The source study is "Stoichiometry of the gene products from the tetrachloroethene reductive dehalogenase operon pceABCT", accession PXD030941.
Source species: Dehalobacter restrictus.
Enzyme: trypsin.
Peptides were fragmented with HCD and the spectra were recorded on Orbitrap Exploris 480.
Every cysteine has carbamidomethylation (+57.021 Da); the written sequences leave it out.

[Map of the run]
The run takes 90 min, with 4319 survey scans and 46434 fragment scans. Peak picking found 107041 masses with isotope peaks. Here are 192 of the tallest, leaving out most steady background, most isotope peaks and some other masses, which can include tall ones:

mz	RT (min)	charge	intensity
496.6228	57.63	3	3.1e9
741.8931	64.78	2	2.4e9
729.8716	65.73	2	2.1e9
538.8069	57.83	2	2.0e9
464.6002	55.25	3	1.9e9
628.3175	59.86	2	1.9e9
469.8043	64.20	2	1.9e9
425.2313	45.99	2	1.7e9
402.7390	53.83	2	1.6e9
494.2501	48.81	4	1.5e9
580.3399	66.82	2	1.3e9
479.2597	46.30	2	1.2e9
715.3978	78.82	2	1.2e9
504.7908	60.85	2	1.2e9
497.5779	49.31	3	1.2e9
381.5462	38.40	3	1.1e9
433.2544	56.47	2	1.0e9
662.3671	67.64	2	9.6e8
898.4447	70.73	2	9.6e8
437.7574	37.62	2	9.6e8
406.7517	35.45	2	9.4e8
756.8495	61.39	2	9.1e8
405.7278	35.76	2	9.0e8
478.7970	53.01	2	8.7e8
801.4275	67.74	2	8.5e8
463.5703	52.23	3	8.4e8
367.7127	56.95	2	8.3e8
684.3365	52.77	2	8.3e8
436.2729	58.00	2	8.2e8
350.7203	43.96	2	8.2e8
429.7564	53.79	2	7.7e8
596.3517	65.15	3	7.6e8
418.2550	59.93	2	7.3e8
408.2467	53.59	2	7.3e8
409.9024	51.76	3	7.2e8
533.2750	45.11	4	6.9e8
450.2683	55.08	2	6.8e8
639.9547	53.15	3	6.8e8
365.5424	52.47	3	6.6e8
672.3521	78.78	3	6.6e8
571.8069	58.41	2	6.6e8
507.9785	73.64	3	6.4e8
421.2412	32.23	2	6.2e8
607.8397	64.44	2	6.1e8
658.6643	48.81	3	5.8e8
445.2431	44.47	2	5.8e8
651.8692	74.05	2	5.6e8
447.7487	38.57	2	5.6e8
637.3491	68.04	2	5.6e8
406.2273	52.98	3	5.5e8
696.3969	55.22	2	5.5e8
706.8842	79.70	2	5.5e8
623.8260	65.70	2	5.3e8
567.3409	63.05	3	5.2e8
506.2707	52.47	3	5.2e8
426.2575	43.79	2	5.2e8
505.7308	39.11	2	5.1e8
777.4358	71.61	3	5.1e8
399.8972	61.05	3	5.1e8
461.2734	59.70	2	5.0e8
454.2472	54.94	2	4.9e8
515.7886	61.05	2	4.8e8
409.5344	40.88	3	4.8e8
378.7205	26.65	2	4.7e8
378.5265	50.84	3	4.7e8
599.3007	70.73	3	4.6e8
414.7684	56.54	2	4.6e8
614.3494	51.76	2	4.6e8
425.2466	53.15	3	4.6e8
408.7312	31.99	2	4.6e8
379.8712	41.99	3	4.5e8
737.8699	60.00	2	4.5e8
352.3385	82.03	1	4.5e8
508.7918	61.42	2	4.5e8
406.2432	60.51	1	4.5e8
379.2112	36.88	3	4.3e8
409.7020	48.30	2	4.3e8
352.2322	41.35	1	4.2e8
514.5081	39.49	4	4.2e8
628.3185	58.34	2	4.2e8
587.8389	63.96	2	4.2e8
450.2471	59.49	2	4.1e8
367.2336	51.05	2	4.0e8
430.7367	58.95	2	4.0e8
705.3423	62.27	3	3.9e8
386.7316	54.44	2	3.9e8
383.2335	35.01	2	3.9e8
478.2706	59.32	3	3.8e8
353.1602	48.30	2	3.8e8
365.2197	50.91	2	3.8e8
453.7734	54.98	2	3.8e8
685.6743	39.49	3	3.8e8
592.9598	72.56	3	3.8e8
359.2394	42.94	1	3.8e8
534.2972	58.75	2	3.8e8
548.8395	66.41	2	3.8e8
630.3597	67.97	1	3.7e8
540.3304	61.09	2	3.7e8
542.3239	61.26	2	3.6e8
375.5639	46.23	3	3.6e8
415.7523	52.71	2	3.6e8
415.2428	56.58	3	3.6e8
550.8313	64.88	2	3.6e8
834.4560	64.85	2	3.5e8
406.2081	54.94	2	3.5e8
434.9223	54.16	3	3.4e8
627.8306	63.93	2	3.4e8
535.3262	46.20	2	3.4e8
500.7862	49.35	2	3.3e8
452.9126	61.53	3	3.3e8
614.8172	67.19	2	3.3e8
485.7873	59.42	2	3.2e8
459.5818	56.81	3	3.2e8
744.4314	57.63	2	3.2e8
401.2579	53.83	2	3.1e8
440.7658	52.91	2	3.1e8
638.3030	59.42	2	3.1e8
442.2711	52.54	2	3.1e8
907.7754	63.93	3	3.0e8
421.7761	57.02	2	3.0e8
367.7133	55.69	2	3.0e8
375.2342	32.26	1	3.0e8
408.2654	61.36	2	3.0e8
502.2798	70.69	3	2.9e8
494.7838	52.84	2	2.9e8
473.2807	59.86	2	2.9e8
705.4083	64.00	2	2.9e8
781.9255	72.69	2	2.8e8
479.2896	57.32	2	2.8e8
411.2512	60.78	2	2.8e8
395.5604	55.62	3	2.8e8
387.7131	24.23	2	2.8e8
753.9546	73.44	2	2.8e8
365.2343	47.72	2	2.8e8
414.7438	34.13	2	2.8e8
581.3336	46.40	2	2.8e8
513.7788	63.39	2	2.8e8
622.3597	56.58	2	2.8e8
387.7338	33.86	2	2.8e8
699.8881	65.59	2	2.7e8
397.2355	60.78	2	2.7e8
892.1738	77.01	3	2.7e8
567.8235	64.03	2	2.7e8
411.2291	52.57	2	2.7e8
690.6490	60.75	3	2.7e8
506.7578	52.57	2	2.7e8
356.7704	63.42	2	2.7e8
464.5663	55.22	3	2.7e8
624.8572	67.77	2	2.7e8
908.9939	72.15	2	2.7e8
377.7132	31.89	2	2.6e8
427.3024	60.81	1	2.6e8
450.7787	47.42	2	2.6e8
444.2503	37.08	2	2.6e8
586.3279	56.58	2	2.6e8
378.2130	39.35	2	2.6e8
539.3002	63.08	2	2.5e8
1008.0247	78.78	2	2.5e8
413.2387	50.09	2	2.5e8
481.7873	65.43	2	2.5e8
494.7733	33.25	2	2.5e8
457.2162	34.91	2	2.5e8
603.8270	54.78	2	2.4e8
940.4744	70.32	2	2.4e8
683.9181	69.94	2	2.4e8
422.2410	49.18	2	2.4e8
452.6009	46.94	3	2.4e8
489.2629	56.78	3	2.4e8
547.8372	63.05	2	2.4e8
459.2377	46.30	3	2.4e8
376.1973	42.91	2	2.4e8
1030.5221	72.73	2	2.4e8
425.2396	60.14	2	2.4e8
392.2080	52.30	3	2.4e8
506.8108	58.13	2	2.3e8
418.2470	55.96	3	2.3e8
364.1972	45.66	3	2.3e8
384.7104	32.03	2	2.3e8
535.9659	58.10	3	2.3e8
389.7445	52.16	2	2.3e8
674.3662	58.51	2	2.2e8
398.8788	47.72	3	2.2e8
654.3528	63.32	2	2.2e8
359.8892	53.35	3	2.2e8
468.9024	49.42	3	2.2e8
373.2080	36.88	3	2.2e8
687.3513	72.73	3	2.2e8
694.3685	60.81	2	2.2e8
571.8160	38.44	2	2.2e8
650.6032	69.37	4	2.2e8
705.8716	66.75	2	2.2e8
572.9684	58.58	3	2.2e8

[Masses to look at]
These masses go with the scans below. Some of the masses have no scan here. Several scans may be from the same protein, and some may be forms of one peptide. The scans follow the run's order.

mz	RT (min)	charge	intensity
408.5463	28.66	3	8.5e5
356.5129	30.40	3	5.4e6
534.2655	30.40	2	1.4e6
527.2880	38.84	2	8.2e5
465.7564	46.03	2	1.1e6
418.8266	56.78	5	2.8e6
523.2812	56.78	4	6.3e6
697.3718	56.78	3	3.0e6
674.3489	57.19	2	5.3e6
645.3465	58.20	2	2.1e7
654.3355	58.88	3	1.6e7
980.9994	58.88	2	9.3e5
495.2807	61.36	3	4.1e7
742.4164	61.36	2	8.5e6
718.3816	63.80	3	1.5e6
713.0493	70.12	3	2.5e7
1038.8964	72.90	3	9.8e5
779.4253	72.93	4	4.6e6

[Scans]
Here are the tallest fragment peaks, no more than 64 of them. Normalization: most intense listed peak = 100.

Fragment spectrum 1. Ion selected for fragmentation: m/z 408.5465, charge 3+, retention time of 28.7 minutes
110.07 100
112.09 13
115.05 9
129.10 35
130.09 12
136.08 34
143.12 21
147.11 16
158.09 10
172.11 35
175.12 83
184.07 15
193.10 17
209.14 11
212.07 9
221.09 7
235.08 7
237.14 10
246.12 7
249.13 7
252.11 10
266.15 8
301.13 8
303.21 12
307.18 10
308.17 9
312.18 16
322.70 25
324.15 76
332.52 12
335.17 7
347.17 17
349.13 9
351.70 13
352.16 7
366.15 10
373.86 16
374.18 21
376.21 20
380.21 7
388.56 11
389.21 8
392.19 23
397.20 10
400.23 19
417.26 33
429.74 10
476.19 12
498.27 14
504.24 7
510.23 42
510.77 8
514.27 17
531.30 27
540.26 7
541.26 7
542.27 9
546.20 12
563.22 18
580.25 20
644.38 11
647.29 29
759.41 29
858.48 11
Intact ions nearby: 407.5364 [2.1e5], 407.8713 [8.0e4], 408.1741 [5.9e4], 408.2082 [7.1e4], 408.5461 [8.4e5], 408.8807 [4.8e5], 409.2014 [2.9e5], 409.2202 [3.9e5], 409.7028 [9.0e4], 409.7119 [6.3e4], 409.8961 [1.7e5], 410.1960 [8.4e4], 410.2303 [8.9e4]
What each peak is:
  175.12 y(1)
  303.21 y(2)
  417.26 y(3)
  531.30 y(4)
  266.15 y(4)++
  644.38 y(5)
  322.70 y(5)++
  759.41 y(6)
  380.21 y(6)++
  858.48 y(7)
  429.74 y(7)++
  498.27 y(8)++
  332.52 y(8)+++
  366.15 b(3)
  580.25 b(5)
  347.17 b(6)++
  158.09 y(1)-NH3
  400.23 y(3)-NH3
  514.27 y(4)-NH3
  212.07 b(2)-NH3
  349.13 b(3)-NH3
  563.22 b(5)-NH3
  209.14 internal HV-CO
  237.14 internal HV
  252.11 internal NH
  352.16 internal HVD
  110.07 imm(H)
  112.09 imm(R-NH3)
Ranking:
- NNHVDLNNKR, secure
Protein: DegV family EDD domain-containing protein (GQ588_11935, A0A857DLL1)

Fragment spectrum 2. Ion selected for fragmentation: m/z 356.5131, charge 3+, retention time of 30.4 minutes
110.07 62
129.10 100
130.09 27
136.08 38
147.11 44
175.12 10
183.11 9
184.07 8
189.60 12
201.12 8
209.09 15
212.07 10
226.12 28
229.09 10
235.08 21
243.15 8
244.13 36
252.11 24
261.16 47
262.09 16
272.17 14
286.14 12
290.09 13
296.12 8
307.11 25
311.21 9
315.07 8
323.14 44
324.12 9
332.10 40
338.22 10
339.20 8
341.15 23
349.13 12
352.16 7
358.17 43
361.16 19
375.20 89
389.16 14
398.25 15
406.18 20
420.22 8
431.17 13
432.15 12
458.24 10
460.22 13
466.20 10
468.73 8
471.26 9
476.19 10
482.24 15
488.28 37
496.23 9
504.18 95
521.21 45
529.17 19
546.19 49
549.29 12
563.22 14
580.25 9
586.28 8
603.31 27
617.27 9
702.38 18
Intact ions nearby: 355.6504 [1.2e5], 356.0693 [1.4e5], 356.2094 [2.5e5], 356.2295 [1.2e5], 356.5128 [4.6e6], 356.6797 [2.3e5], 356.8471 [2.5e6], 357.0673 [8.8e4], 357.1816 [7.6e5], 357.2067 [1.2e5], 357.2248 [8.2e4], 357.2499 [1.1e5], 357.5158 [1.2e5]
Against scan 1, the neutral mass is about 156.10 Da lighter. The peaks in common include that scan's b(5). Moved by the same mass: that scan's y(2) to 147.11 (y(1) here), y(3) to 261.16 (y(2) here), y(4) to 375.20 (y(3) here), y(5) to 488.28 (y(4) here), y(6) to 603.31 (y(5) here).
What each peak is:
  147.11 y(1)
  261.16 y(2)
  375.20 y(3)
  488.28 y(4)
  603.31 y(5)
  702.38 y(6)
  420.22 y(7)++
  229.09 b(2)
  580.25 b(5)
  129.10 y(1)-H2O
  130.09 y(1)-NH3
  243.15 y(2)-H2O
  244.13 y(2)-NH3
  358.17 y(3)-NH3
  471.26 y(4)-NH3
  586.28 y(5)-NH3
  468.73 y(8)-NH3++
  212.07 b(2)-NH3
  349.13 b(3)-NH3
  563.22 b(5)-NH3
  352.16 internal HVD
  466.20 internal NHVD
  110.07 imm(H)
Ranking:
- NNHVDLNNK, secure
Protein: DegV family EDD domain-containing protein (GQ588_11935, A0A857DLL1)

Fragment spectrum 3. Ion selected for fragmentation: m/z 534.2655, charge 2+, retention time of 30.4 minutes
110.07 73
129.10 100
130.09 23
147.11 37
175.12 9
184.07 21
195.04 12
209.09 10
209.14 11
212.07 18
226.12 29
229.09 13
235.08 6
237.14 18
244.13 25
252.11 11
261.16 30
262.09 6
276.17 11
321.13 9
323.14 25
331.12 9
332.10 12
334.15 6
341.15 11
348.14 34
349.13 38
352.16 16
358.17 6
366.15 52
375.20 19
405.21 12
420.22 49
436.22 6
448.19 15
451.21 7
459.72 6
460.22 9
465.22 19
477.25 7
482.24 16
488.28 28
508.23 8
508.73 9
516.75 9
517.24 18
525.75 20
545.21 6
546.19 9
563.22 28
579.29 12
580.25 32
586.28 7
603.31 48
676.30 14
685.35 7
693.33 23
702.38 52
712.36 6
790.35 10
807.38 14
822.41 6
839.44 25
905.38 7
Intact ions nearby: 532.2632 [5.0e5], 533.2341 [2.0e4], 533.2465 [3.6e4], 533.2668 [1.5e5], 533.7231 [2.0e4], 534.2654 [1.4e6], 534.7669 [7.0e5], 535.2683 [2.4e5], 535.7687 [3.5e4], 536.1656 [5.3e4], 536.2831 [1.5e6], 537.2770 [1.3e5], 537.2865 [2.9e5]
The same neutral mass as scan 2, in a different charge state and at about the same time. The peaks in common include scan 2's b(5), y(1), y(2), y(3), y(4), y(5), y(6) and y(7)++.
What each peak is:
  147.11 y(1)
  261.16 y(2)
  375.20 y(3)
  488.28 y(4)
  603.31 y(5)
  702.38 y(6)
  839.44 y(7)
  420.22 y(7)++
  477.25 y(8)++
  229.09 b(2)
  366.15 b(3)
  465.22 b(4)
  580.25 b(5)
  693.33 b(6)
  807.38 b(7)
  129.10 y(1)-H2O
  130.09 y(1)-NH3
  244.13 y(2)-NH3
  358.17 y(3)-NH3
  586.28 y(5)-NH3
  685.35 y(6)-NH3
  822.41 y(7)-NH3
  212.07 b(2)-NH3
  348.14 b(3)-H2O
  349.13 b(3)-NH3
  448.19 b(4)-NH3
  563.22 b(5)-NH3
  676.30 b(6)-NH3
  790.35 b(7)-NH3
  525.75 prec-NH3++
  209.14 internal HV-CO
  237.14 internal HV
  252.11 internal NH
  352.16 internal HVD
  110.07 imm(H)
Ranking:
- NNHVDLNNK, secure
Protein: DegV family EDD domain-containing protein (GQ588_11935, A0A857DLL1)

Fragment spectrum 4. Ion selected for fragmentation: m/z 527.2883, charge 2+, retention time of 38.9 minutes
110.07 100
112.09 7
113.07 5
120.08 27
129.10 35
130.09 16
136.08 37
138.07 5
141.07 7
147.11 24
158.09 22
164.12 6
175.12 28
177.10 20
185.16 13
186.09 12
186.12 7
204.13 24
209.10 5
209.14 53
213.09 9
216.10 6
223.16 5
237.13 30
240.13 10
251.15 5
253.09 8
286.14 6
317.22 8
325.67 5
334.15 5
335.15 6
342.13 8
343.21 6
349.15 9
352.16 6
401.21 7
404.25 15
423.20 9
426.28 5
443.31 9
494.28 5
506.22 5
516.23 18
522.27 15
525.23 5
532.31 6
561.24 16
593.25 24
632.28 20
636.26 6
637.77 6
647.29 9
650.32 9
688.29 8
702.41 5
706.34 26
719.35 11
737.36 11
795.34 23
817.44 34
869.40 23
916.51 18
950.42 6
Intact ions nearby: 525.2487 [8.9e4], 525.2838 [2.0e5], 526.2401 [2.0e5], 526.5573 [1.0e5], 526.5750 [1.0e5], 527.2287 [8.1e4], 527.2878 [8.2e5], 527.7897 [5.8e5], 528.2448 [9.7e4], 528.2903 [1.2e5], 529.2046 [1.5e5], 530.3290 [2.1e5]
What each peak is:
  147.11 y(1)
  204.13 y(2)
  317.22 y(3)
  404.25 y(4)
  532.31 y(5)
  702.41 y(7)
  817.44 y(8)
  916.51 y(9)
  237.13 b(2)
  352.16 b(3)
  423.20 b(4)
  522.27 b(5)
  650.32 b(6)
  325.67 b(6)++
  737.36 b(7)
  129.10 y(1)-H2O
  130.09 y(1)-NH3
  186.12 y(2)-H2O
  334.15 b(3)-H2O
  719.35 b(7)-H2O
  209.14 a(2)
  494.28 a(5)
  216.10 internal QS
  286.14 internal VDA
  110.07 imm(H)
Ranking:
- HVDAVQSLGK, secure
Protein: Cysteine desulfurase IscS (nifS, A0A857DIL3)

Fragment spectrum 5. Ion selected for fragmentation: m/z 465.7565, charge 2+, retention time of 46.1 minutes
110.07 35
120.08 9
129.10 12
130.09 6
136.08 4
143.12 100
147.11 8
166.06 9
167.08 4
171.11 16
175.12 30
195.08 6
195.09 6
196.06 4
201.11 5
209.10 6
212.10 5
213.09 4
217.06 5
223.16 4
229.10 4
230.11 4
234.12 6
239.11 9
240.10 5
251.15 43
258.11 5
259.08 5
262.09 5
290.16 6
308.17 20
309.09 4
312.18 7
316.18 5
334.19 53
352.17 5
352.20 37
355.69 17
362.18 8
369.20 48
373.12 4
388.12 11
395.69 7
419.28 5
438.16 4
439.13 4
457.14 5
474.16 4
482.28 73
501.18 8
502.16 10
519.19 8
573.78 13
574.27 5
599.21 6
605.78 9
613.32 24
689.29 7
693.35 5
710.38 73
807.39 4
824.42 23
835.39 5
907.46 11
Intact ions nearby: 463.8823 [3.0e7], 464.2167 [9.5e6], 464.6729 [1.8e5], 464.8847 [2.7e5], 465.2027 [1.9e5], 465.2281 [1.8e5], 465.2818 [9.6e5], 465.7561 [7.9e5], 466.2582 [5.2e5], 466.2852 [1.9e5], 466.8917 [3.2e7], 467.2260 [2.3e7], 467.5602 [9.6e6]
What each peak is: none
Ranking: no reliable match

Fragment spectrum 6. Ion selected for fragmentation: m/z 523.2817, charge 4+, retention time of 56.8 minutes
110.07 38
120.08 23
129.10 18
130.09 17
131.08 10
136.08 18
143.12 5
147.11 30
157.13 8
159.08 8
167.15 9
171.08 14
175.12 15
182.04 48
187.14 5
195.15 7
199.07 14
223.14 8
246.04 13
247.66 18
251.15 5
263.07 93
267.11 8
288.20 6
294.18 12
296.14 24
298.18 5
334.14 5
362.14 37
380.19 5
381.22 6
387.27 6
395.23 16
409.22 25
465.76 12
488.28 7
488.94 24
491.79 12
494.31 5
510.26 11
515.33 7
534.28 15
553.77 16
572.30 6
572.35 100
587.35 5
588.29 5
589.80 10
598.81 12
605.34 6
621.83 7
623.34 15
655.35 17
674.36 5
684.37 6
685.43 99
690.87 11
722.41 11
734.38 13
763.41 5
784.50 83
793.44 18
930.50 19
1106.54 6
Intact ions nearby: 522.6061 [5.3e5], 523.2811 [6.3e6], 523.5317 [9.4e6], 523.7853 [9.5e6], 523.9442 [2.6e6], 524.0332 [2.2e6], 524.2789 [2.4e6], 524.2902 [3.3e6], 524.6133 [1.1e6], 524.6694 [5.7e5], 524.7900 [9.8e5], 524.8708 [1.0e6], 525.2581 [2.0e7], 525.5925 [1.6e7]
What each peak is:
  147.11 y(1)
  294.18 y(2)
  395.23 y(3)
  510.26 y(4)
  722.41 y(6)
  793.44 y(7)
  930.50 y(8)
  465.76 y(8)++
  534.28 y(9)++
  598.81 y(10)++
  655.35 y(11)++
  690.87 y(12)++
  159.08 b(2)
  296.14 b(3)
  409.22 b(4)
  734.38 b(14)++
  129.10 y(1)-H2O
  130.09 y(1)-NH3
  589.80 y(10)-H2O++
  605.34 b(6)-H2O
  763.41 b(8)-H2O
  131.08 a(2)
  381.22 a(4)
  380.19 internal IEH
  110.07 imm(H)
  120.08 imm(F)
Ranking:
- GTHLITSAIEHHAVLDTFK, secure
Protein: Cysteine desulfurase IscS (nifS, A0A857DIL3)
Looks chimeric with: DM[Oxidation]VIGQVLR (2+), giving y(1) 175.12, b(2) 263.07, y(2) 288.20, b(3) 362.14, y(3) 387.27, y(4) 515.33, y(5) 572.35, y(6) 685.43, y(7) 784.50

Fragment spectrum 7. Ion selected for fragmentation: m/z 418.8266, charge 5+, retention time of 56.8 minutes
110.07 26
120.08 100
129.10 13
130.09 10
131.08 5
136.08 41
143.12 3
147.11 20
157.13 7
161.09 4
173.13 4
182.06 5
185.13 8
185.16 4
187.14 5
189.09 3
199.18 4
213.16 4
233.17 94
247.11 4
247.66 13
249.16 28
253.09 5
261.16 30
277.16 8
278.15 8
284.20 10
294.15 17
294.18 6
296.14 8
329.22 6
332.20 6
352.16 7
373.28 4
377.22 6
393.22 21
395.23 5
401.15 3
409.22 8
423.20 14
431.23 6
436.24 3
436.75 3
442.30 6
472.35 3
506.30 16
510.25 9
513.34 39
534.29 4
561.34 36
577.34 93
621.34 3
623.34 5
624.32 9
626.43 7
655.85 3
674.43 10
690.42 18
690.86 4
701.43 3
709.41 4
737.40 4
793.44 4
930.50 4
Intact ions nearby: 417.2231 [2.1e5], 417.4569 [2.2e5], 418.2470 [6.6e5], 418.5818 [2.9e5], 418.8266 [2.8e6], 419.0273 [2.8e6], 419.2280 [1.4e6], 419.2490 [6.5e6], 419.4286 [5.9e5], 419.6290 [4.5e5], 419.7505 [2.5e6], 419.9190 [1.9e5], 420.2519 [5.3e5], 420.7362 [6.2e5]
The same neutral mass as scan 6, in a different charge state and at about the same time. The peaks in common include that scan's y(1), y(2), y(3), y(4), y(7), y(8), y(9)++ and y(12)++.
What each peak is:
  147.11 y(1)
  294.18 y(2)
  395.23 y(3)
  510.25 y(4)
  793.44 y(7)
  930.50 y(8)
  534.29 y(9)++
  690.86 y(12)++
  296.14 b(3)
  409.22 b(4)
  129.10 y(1)-H2O
  130.09 y(1)-NH3
  277.16 y(2)-NH3
  377.22 y(3)-H2O
  131.08 a(2)
  284.20 internal AVL
  110.07 imm(H)
  120.08 imm(F)
Ranking:
- GTHLITSAIEHHAVLDTFK, secure
Protein: Cysteine desulfurase IscS (nifS, A0A857DIL3)
Looks chimeric with: FLAIVM[Oxidation]K (2+), giving b(2) 261.16, y(2) 294.15, b(3) 332.20, y(3) 393.22, y(4) 506.30, y(5) 577.34, y(6) 690.42

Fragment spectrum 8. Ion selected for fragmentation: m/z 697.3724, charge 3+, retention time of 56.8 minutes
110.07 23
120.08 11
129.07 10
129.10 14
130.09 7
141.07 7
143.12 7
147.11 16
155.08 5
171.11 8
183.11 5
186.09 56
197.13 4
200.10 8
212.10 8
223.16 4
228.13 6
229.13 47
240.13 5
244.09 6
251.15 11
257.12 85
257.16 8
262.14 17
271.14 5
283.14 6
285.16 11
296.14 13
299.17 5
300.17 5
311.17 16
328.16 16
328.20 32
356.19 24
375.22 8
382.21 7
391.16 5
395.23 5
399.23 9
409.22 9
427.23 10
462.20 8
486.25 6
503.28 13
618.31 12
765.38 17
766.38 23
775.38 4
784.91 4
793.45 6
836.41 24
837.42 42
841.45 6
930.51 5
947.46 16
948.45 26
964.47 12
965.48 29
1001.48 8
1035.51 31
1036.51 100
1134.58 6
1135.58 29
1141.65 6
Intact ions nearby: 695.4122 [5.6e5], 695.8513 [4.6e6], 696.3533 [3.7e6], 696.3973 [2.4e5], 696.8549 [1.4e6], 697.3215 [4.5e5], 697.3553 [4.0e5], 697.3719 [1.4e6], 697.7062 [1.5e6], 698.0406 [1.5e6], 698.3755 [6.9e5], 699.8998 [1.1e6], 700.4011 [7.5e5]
The same neutral mass as scan 7, at another charge and at about the same time. The peaks in common include scan 7's b(3), b(4), y(1), y(3), y(7) and y(8).
What each peak is:
  147.11 y(1)
  395.23 y(3)
  793.45 y(7)
  930.51 y(8)
  784.91 y(14)++
  841.45 y(15)++
  296.14 b(3)
  409.22 b(4)
  129.10 y(1)-H2O
  130.09 y(1)-NH3
  141.07 b(2)-H2O
  382.21 b(8)-H2O++
  110.07 imm(H)
  120.08 imm(F)
Ranking:
- GTHLITSAIEHHAVLDTFK, probable
Protein: Cysteine desulfurase IscS (nifS, A0A857DIL3)
Looks chimeric with: AGGAVAQAFDQIDK (2+), giving b(2) 129.07, b(3) 186.09, b(4) 257.12, y(2) 262.14, b(5) 356.19, y(3) 375.22, b(6) 427.23, y(4) 503.28, y(5) 618.31, y(6) 765.38, y(7) 836.41, y(8) 964.47, y(9) 1035.51, y(10) 1134.58

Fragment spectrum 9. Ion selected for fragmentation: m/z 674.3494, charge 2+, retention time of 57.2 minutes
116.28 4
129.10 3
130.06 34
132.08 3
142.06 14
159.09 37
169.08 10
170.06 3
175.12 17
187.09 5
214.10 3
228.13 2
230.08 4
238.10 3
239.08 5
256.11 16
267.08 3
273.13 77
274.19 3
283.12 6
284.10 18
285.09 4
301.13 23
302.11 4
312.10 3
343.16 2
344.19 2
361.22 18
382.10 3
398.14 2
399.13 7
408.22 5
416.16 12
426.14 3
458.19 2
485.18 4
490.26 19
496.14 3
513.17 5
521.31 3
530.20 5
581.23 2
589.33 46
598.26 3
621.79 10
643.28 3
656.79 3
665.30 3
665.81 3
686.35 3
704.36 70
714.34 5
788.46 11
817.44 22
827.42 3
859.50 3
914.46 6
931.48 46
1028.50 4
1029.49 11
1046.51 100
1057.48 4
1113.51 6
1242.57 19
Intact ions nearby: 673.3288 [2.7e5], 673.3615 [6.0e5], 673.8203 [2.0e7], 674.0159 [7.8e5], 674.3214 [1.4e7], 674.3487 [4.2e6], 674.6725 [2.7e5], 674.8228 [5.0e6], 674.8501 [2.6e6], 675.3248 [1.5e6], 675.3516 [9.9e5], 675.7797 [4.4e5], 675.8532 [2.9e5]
What each peak is:
  408.22 y(4)
  521.31 y(5)
  788.46 y(8)
  859.50 y(9)
  129.10 y(1)-H2O
Ranking:
- SGTENAPGIIGFGK, probable
Protein: Cysteine desulfurase IscS (nifS, A0A857DIL3)

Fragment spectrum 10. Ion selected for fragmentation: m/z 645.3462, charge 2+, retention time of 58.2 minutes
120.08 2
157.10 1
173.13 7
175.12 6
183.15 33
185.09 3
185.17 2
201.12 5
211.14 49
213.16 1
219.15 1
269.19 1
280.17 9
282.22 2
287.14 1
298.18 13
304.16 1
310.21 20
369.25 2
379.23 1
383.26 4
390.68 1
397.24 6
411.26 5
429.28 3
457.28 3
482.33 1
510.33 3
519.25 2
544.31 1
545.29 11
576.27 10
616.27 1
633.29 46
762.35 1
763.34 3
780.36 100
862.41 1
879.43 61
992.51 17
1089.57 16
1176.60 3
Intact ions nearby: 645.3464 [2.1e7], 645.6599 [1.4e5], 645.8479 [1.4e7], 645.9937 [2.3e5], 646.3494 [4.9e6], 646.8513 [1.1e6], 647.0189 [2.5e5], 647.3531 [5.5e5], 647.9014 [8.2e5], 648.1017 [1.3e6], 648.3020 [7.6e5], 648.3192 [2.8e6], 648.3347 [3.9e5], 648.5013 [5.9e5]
What each peak is:
  175.12 y(1)
  304.16 y(2)
  519.25 y(4)
  576.27 y(5)
  633.29 y(6)
  780.36 y(7)
  390.68 y(7)++
  879.43 y(8)
  992.51 y(9)
  1089.57 y(10)
  545.29 y(10)++
  1176.60 y(11)
  201.12 b(2)
  298.18 b(3)
  411.26 b(4)
  510.33 b(5)
  287.14 y(2)-NH3
  616.27 y(6)-NH3
  762.35 y(7)-H2O
  763.34 y(7)-NH3
  862.41 y(8)-NH3
  280.17 b(3)-H2O
  173.13 a(2)
  383.26 a(4)
  482.33 a(5)
  157.10 internal SP-CO
  183.15 internal PL-CO
  185.09 internal SP
  185.17 internal LV-CO
  211.14 internal PL
  213.16 internal LV
  310.21 internal PLV
  397.24 internal SPLV
  457.28 internal PLVF
  120.08 imm(F)
Ranking:
- ISPLVFGGSQER, secure
Protein: Cysteine desulfurase IscS (nifS, A0A857DIL3)

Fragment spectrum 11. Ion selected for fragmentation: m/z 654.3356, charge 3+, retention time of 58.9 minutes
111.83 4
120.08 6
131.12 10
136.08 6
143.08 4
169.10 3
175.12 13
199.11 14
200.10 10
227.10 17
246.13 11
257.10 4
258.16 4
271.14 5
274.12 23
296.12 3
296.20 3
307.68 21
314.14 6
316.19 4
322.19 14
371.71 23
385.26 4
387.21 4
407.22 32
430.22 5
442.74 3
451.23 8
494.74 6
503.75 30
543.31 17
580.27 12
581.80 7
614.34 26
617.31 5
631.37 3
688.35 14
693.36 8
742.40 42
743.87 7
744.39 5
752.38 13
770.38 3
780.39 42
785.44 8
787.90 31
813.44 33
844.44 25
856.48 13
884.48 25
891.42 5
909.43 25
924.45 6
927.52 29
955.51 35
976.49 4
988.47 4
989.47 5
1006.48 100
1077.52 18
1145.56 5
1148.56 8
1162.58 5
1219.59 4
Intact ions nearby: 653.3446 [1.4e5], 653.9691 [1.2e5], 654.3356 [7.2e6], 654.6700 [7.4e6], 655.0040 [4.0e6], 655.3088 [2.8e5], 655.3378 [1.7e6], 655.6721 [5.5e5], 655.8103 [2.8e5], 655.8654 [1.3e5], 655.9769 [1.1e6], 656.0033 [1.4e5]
What each peak is:
  175.12 y(1)
  322.19 y(2)
  451.23 y(3)
  580.27 y(4)
  693.36 y(5)
  780.39 y(6)
  909.43 y(7)
  1006.48 y(8)
  503.75 y(8)++
  1077.52 y(9)
  1148.56 y(10)
  1219.59 y(11)
  430.22 b(3)
  543.31 b(4)
  614.34 b(5)
  307.68 b(5)++
  742.40 b(6)
  371.71 b(6)++
  813.44 b(7)
  407.22 b(7)++
  884.48 b(8)
  442.74 b(8)++
  955.51 b(9)
  891.42 y(7)-H2O
  988.47 y(8)-H2O
  989.47 y(8)-NH3
  494.74 y(8)-H2O++
  785.44 a(7)
  856.48 a(8)
  927.52 a(9)
  143.08 internal AA
  169.10 internal AP
  199.11 internal PE-CO
  200.10 internal AQ
  227.10 internal PE
  246.13 internal IC-CO
  271.14 internal AQA
  274.12 internal IC
  296.12 internal PES-H2O
  314.14 internal PES
  387.21 internal ICI
  120.08 imm(F)
Ranking:
- RICIAQAAAPESLEEFR, secure
Protein: DegV family EDD domain-containing protein (GQ588_11935, A0A857DLL1)

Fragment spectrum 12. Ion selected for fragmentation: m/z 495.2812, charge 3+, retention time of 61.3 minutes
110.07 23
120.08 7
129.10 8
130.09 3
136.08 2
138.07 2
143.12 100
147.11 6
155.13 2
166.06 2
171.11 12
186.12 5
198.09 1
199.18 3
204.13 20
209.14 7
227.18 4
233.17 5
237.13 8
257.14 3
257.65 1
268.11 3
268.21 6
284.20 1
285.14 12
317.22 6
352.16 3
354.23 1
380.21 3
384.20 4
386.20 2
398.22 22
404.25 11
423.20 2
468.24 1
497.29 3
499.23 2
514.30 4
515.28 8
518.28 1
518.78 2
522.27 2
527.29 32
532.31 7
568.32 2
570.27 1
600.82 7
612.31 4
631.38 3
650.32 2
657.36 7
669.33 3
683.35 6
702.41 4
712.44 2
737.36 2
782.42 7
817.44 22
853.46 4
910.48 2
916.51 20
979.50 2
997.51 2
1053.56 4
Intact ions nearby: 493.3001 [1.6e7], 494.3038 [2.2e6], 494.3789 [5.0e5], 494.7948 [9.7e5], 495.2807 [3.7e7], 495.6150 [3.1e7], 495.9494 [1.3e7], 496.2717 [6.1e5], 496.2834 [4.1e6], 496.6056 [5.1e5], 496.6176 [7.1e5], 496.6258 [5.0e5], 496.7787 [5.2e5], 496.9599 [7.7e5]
Against scan 4, this peptide measures about 430.26 Da heavier. Shared peaks include that scan's y(1), y(2), y(3), y(4), y(5), y(7), y(8) and y(9). Moved by the same mass: that scan's b(3) to 782.42 (b(7) here), b(4) to 853.46 (b(8) here).
What each peak is:
  147.11 y(1)
  204.13 y(2)
  317.22 y(3)
  404.25 y(4)
  532.31 y(5)
  631.38 y(6)
  702.41 y(7)
  817.44 y(8)
  916.51 y(9)
  1053.56 y(10)
  527.29 y(10)++
  600.82 y(11)++
  657.36 y(12)++
  171.11 b(2)
  284.20 b(3)
  568.32 b(5)
  782.42 b(7)
  853.46 b(8)
  129.10 y(1)-H2O
  130.09 y(1)-NH3
  186.12 y(2)-H2O
  514.30 y(5)-H2O
  515.28 y(5)-NH3
  257.65 y(5)-H2O++
  518.28 y(10)-H2O++
  518.78 y(10)-NH3++
  143.12 a(2)
  199.18 internal IL-CO
  209.14 internal HV-CO
  227.18 internal IL
  237.13 internal HV
  257.14 internal FH-CO
  285.14 internal FH
  352.16 internal HVD
  384.20 internal FHV
  386.20 internal AVQS
  398.22 internal LFH
  423.20 internal HVDA
  497.29 internal LFHV
  499.23 internal FHVD
  110.07 imm(H)
  120.08 imm(F)
Ranking:
- GILFHVDAVQSLGK, secure
Protein: Cysteine desulfurase IscS (nifS, A0A857DIL3)

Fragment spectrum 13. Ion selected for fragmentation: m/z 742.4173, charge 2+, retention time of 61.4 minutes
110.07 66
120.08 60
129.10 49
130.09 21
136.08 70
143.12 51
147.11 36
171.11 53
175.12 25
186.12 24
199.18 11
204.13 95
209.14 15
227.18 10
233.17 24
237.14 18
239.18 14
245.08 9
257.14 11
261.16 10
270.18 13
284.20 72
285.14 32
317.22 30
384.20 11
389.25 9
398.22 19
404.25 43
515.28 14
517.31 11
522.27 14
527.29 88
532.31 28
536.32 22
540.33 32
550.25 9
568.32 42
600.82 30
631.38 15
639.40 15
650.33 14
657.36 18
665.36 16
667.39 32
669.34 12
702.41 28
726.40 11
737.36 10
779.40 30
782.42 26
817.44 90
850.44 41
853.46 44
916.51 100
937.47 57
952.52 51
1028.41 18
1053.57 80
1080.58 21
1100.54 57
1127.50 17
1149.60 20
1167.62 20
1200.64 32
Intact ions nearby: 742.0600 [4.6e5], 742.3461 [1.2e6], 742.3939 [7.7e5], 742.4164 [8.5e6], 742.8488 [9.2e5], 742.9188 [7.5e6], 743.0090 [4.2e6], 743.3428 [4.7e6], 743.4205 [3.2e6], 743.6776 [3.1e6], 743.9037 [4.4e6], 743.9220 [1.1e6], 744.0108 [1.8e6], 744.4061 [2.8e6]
The same neutral mass as scan 12, in a different charge state and at about the same time. The peaks in common include scan 12's y(6), y(7), y(8), y(9), y(10), y(10)++, y(11)++ and y(12)++.
What each peak is:
  147.11 y(1)
  204.13 y(2)
  317.22 y(3)
  404.25 y(4)
  532.31 y(5)
  631.38 y(6)
  702.41 y(7)
  817.44 y(8)
  916.51 y(9)
  1053.57 y(10)
  527.29 y(10)++
  1200.64 y(11)
  600.82 y(11)++
  657.36 y(12)++
  171.11 b(2)
  284.20 b(3)
  568.32 b(5)
  667.39 b(6)
  782.42 b(7)
  853.46 b(8)
  952.52 b(9)
  1080.58 b(10)
  1167.62 b(11)
  129.10 y(1)-H2O
  130.09 y(1)-NH3
  186.12 y(2)-H2O
  515.28 y(5)-NH3
  1149.60 b(11)-H2O
  143.12 a(2)
  540.33 a(5)
  639.40 a(6)
  199.18 internal IL-CO
  209.14 internal HV-CO
  227.18 internal IL
  233.17 internal LF-CO
  237.14 internal HV
  257.14 internal FH-CO
  261.16 internal LF
  285.14 internal FH
  384.20 internal FHV
  398.22 internal LFH
  110.07 imm(H)
  120.08 imm(F)
Ranking:
- GILFHVDAVQSLGK, secure
Protein: Cysteine desulfurase IscS (nifS, A0A857DIL3)

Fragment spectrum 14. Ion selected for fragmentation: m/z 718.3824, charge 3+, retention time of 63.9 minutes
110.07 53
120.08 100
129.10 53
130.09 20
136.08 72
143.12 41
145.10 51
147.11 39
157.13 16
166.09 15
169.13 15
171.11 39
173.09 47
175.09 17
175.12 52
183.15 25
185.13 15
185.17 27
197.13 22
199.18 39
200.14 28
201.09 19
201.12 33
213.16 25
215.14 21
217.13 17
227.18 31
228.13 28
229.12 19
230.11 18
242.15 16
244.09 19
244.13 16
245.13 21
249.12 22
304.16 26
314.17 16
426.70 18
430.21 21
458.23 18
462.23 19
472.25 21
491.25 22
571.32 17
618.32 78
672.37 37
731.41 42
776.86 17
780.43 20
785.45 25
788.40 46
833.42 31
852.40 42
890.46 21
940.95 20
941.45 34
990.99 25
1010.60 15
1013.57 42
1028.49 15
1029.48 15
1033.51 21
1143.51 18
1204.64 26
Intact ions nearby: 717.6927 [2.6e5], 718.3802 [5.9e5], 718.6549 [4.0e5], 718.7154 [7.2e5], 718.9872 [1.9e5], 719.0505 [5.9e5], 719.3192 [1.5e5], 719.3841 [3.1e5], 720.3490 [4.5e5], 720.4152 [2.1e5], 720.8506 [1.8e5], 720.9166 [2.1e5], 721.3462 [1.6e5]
What each peak is:
  147.11 y(1)
  458.23 y(4)
  571.32 y(5)
  672.37 y(6)
  785.45 y(7)
  1013.57 y(9)
  780.43 b(7)
  129.10 y(1)-H2O
  130.09 y(1)-NH3
  183.15 a(2)
  110.07 imm(H)
Ranking:
- LPIDVNQM[Oxidation]NVDLLTISSHK, probable
Protein: Cysteine desulfurase IscS (nifS, A0A857DIL3)

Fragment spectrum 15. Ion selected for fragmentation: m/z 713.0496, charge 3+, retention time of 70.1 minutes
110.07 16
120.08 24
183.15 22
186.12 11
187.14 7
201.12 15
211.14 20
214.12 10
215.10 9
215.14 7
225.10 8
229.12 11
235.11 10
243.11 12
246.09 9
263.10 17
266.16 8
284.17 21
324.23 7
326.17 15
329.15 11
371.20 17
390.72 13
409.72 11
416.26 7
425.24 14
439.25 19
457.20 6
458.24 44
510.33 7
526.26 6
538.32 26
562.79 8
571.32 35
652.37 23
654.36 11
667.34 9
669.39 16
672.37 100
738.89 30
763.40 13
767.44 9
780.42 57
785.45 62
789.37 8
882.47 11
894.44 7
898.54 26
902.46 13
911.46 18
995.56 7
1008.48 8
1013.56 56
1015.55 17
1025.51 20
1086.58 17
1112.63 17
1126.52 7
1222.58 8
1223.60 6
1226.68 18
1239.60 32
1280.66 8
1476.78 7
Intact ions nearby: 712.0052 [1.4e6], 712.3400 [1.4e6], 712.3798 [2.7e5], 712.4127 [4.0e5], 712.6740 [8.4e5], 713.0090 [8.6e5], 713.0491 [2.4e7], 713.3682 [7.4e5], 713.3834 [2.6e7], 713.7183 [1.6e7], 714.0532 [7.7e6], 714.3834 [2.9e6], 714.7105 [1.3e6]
Relative to scan 14, this peptide measures about 16.00 Da lighter. The peaks in common include scan 14's b(7), y(4), y(5), y(6), y(7) and y(9).
What each peak is:
  284.17 y(2)
  371.20 y(3)
  458.24 y(4)
  571.32 y(5)
  672.37 y(6)
  785.45 y(7)
  898.54 y(8)
  1013.56 y(9)
  1112.63 y(10)
  1226.68 y(11)
  211.14 b(2)
  324.23 b(3)
  439.25 b(4)
  538.32 b(5)
  652.37 b(6)
  780.42 b(7)
  911.46 b(8)
  1025.51 b(9)
  1239.60 b(11)
  266.16 y(2)-H2O
  654.36 y(6)-H2O
  767.44 y(7)-H2O
  995.56 y(9)-H2O
  763.40 b(7)-NH3
  894.44 b(8)-NH3
  1008.48 b(9)-NH3
  1222.58 b(11)-NH3
  183.15 a(2)
  510.33 a(5)
  186.12 internal VN-CO
  187.14 internal LT-CO
  201.12 internal IS
  214.12 internal VN
  215.10 internal DV
  215.14 internal LT
  225.10 internal SH
  229.12 internal ID
  243.11 internal NQ
  246.09 internal MN
  326.17 internal PID
  329.15 internal DVN
  425.24 internal PIDV
  457.20 internal DVNQ
  667.34 internal PIDVNQ
  110.07 imm(H)
Ranking:
- LPIDVNQMNVDLLTISSHK, favoured
- PLIDVNQMNVDLLTISSHK, outside chance
Protein: Cysteine desulfurase IscS (nifS, A0A857DIL3), if the peptide is right
Looks chimeric with: FDISSLPVGHAILEEDVAAR (3+), giving b(2) 263.10, y(4) 416.26, y(7) 789.37, y(8) 902.46, y(10) 1086.58, y(12) 1280.66, y(14) 1476.78

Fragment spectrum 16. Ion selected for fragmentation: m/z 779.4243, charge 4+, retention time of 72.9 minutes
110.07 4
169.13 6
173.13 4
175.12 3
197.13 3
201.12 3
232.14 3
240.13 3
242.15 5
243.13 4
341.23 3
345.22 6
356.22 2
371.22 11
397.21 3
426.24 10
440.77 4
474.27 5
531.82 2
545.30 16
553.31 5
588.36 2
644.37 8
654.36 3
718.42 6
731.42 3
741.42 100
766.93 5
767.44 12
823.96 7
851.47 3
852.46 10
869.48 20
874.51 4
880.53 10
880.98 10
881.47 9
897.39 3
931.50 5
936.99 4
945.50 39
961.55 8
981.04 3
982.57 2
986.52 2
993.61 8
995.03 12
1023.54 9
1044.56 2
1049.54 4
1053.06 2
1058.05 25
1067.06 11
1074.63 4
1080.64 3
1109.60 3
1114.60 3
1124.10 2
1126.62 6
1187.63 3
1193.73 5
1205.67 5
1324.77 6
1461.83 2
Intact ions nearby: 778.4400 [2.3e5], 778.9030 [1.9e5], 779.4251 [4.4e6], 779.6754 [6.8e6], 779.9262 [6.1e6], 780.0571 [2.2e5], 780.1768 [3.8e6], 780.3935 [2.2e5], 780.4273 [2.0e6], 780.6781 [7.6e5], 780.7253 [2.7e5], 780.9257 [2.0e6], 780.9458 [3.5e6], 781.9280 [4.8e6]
What each peak is:
  175.12 y(1)
  232.14 y(2)
  345.22 y(3)
  474.27 y(4)
  545.30 y(5)
  644.37 y(6)
  741.42 y(7)
  371.22 y(7)++
  869.48 y(8)
  982.57 y(9)
  1126.62 y(11)
  341.23 b(3)
  553.31 b(5)
  654.36 b(6)
  767.44 b(7)
  880.53 b(8)
  440.77 b(8)++
  993.61 b(9)
  1080.64 b(10)
  1193.73 b(11)
  1324.77 b(12)
  1461.83 b(13)
  731.42 b(13)++
  766.93 b(14)++
  823.96 b(15)++
  880.98 b(16)++
  945.50 b(17)++
  995.03 b(18)++
  1023.54 b(19)++
  1067.06 b(20)++
  1187.63 b(22)++
  851.47 y(8)-H2O
  852.46 y(8)-NH3
  426.24 y(8)-H2O++
  1109.60 y(11)-NH3
  531.82 b(10)-H2O++
  588.36 b(11)-H2O++
  936.99 b(17)-NH3++
  986.52 b(18)-NH3++
  1058.05 b(20)-H2O++
  1114.60 b(21)-H2O++
  169.13 internal PV-CO
  173.13 internal IS-CO
  197.13 internal PV
  201.12 internal IS
  242.15 internal IQ
  243.13 internal EI
  397.21 internal PVAE
  110.07 imm(H)
Ranking:
- AIRPDTILISIMHANNEVGSIQPVAEIGR, secure
Protein: Cysteine desulfurase IscS (nifS, A0A857DIL3)

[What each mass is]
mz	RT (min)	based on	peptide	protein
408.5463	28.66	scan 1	NNHVDLNNKR	DegV family EDD domain-containing protein (A0A857DLL1)
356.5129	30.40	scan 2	NNHVDLNNK	DegV family EDD domain-containing protein (A0A857DLL1)
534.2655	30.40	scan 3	NNHVDLNNK	DegV family EDD domain-containing protein (A0A857DLL1)
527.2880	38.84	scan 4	HVDAVQSLGK	nifS
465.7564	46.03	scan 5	unlabelled	-
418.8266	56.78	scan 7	GTHLITSAIEHHAVLDTFK	nifS
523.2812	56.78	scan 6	GTHLITSAIEHHAVLDTFK	nifS
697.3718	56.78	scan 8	GTHLITSAIEHHAVLDTFK	nifS
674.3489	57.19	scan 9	SGTENAPGIIGFGK	nifS
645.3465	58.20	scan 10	ISPLVFGGSQER	nifS
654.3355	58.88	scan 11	RICIAQAAAPESLEEFR	DegV family EDD domain-containing protein (A0A857DLL1)
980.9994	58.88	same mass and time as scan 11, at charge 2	RICIAQAAAPESLEEFR	DegV family EDD domain-containing protein (A0A857DLL1)
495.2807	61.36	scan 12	GILFHVDAVQSLGK	nifS
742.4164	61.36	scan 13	GILFHVDAVQSLGK	nifS
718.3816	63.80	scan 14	LPIDVNQM[Oxidation]NVDLLTISSHK	nifS
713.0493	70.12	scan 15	LPIDVNQMNVDLLTISSHK (uncertain)	nifS, if the peptide is right
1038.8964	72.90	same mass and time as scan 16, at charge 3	AIRPDTILISIMHANNEVGSIQPVAEIGR	nifS
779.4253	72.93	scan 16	AIRPDTILISIMHANNEVGSIQPVAEIGR	nifS

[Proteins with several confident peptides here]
- Scans 1, 2, 3 and 11: 3 peptides of DegV family EDD domain-containing protein (GQ588_11935, A0A857DLL1). These scans cover residues 218-243 of its 279 residues.
- Scans 4, 6, 7, 8, 9, 10, 12, 13, 14 and 16: 7 peptides of Cysteine desulfurase IscS (nifS, A0A857DIL3). These scans cover residues 90-108, 136-164, 170-202, 220-231 and 235-248 of its 389 residues. Scan 15 may belong here too.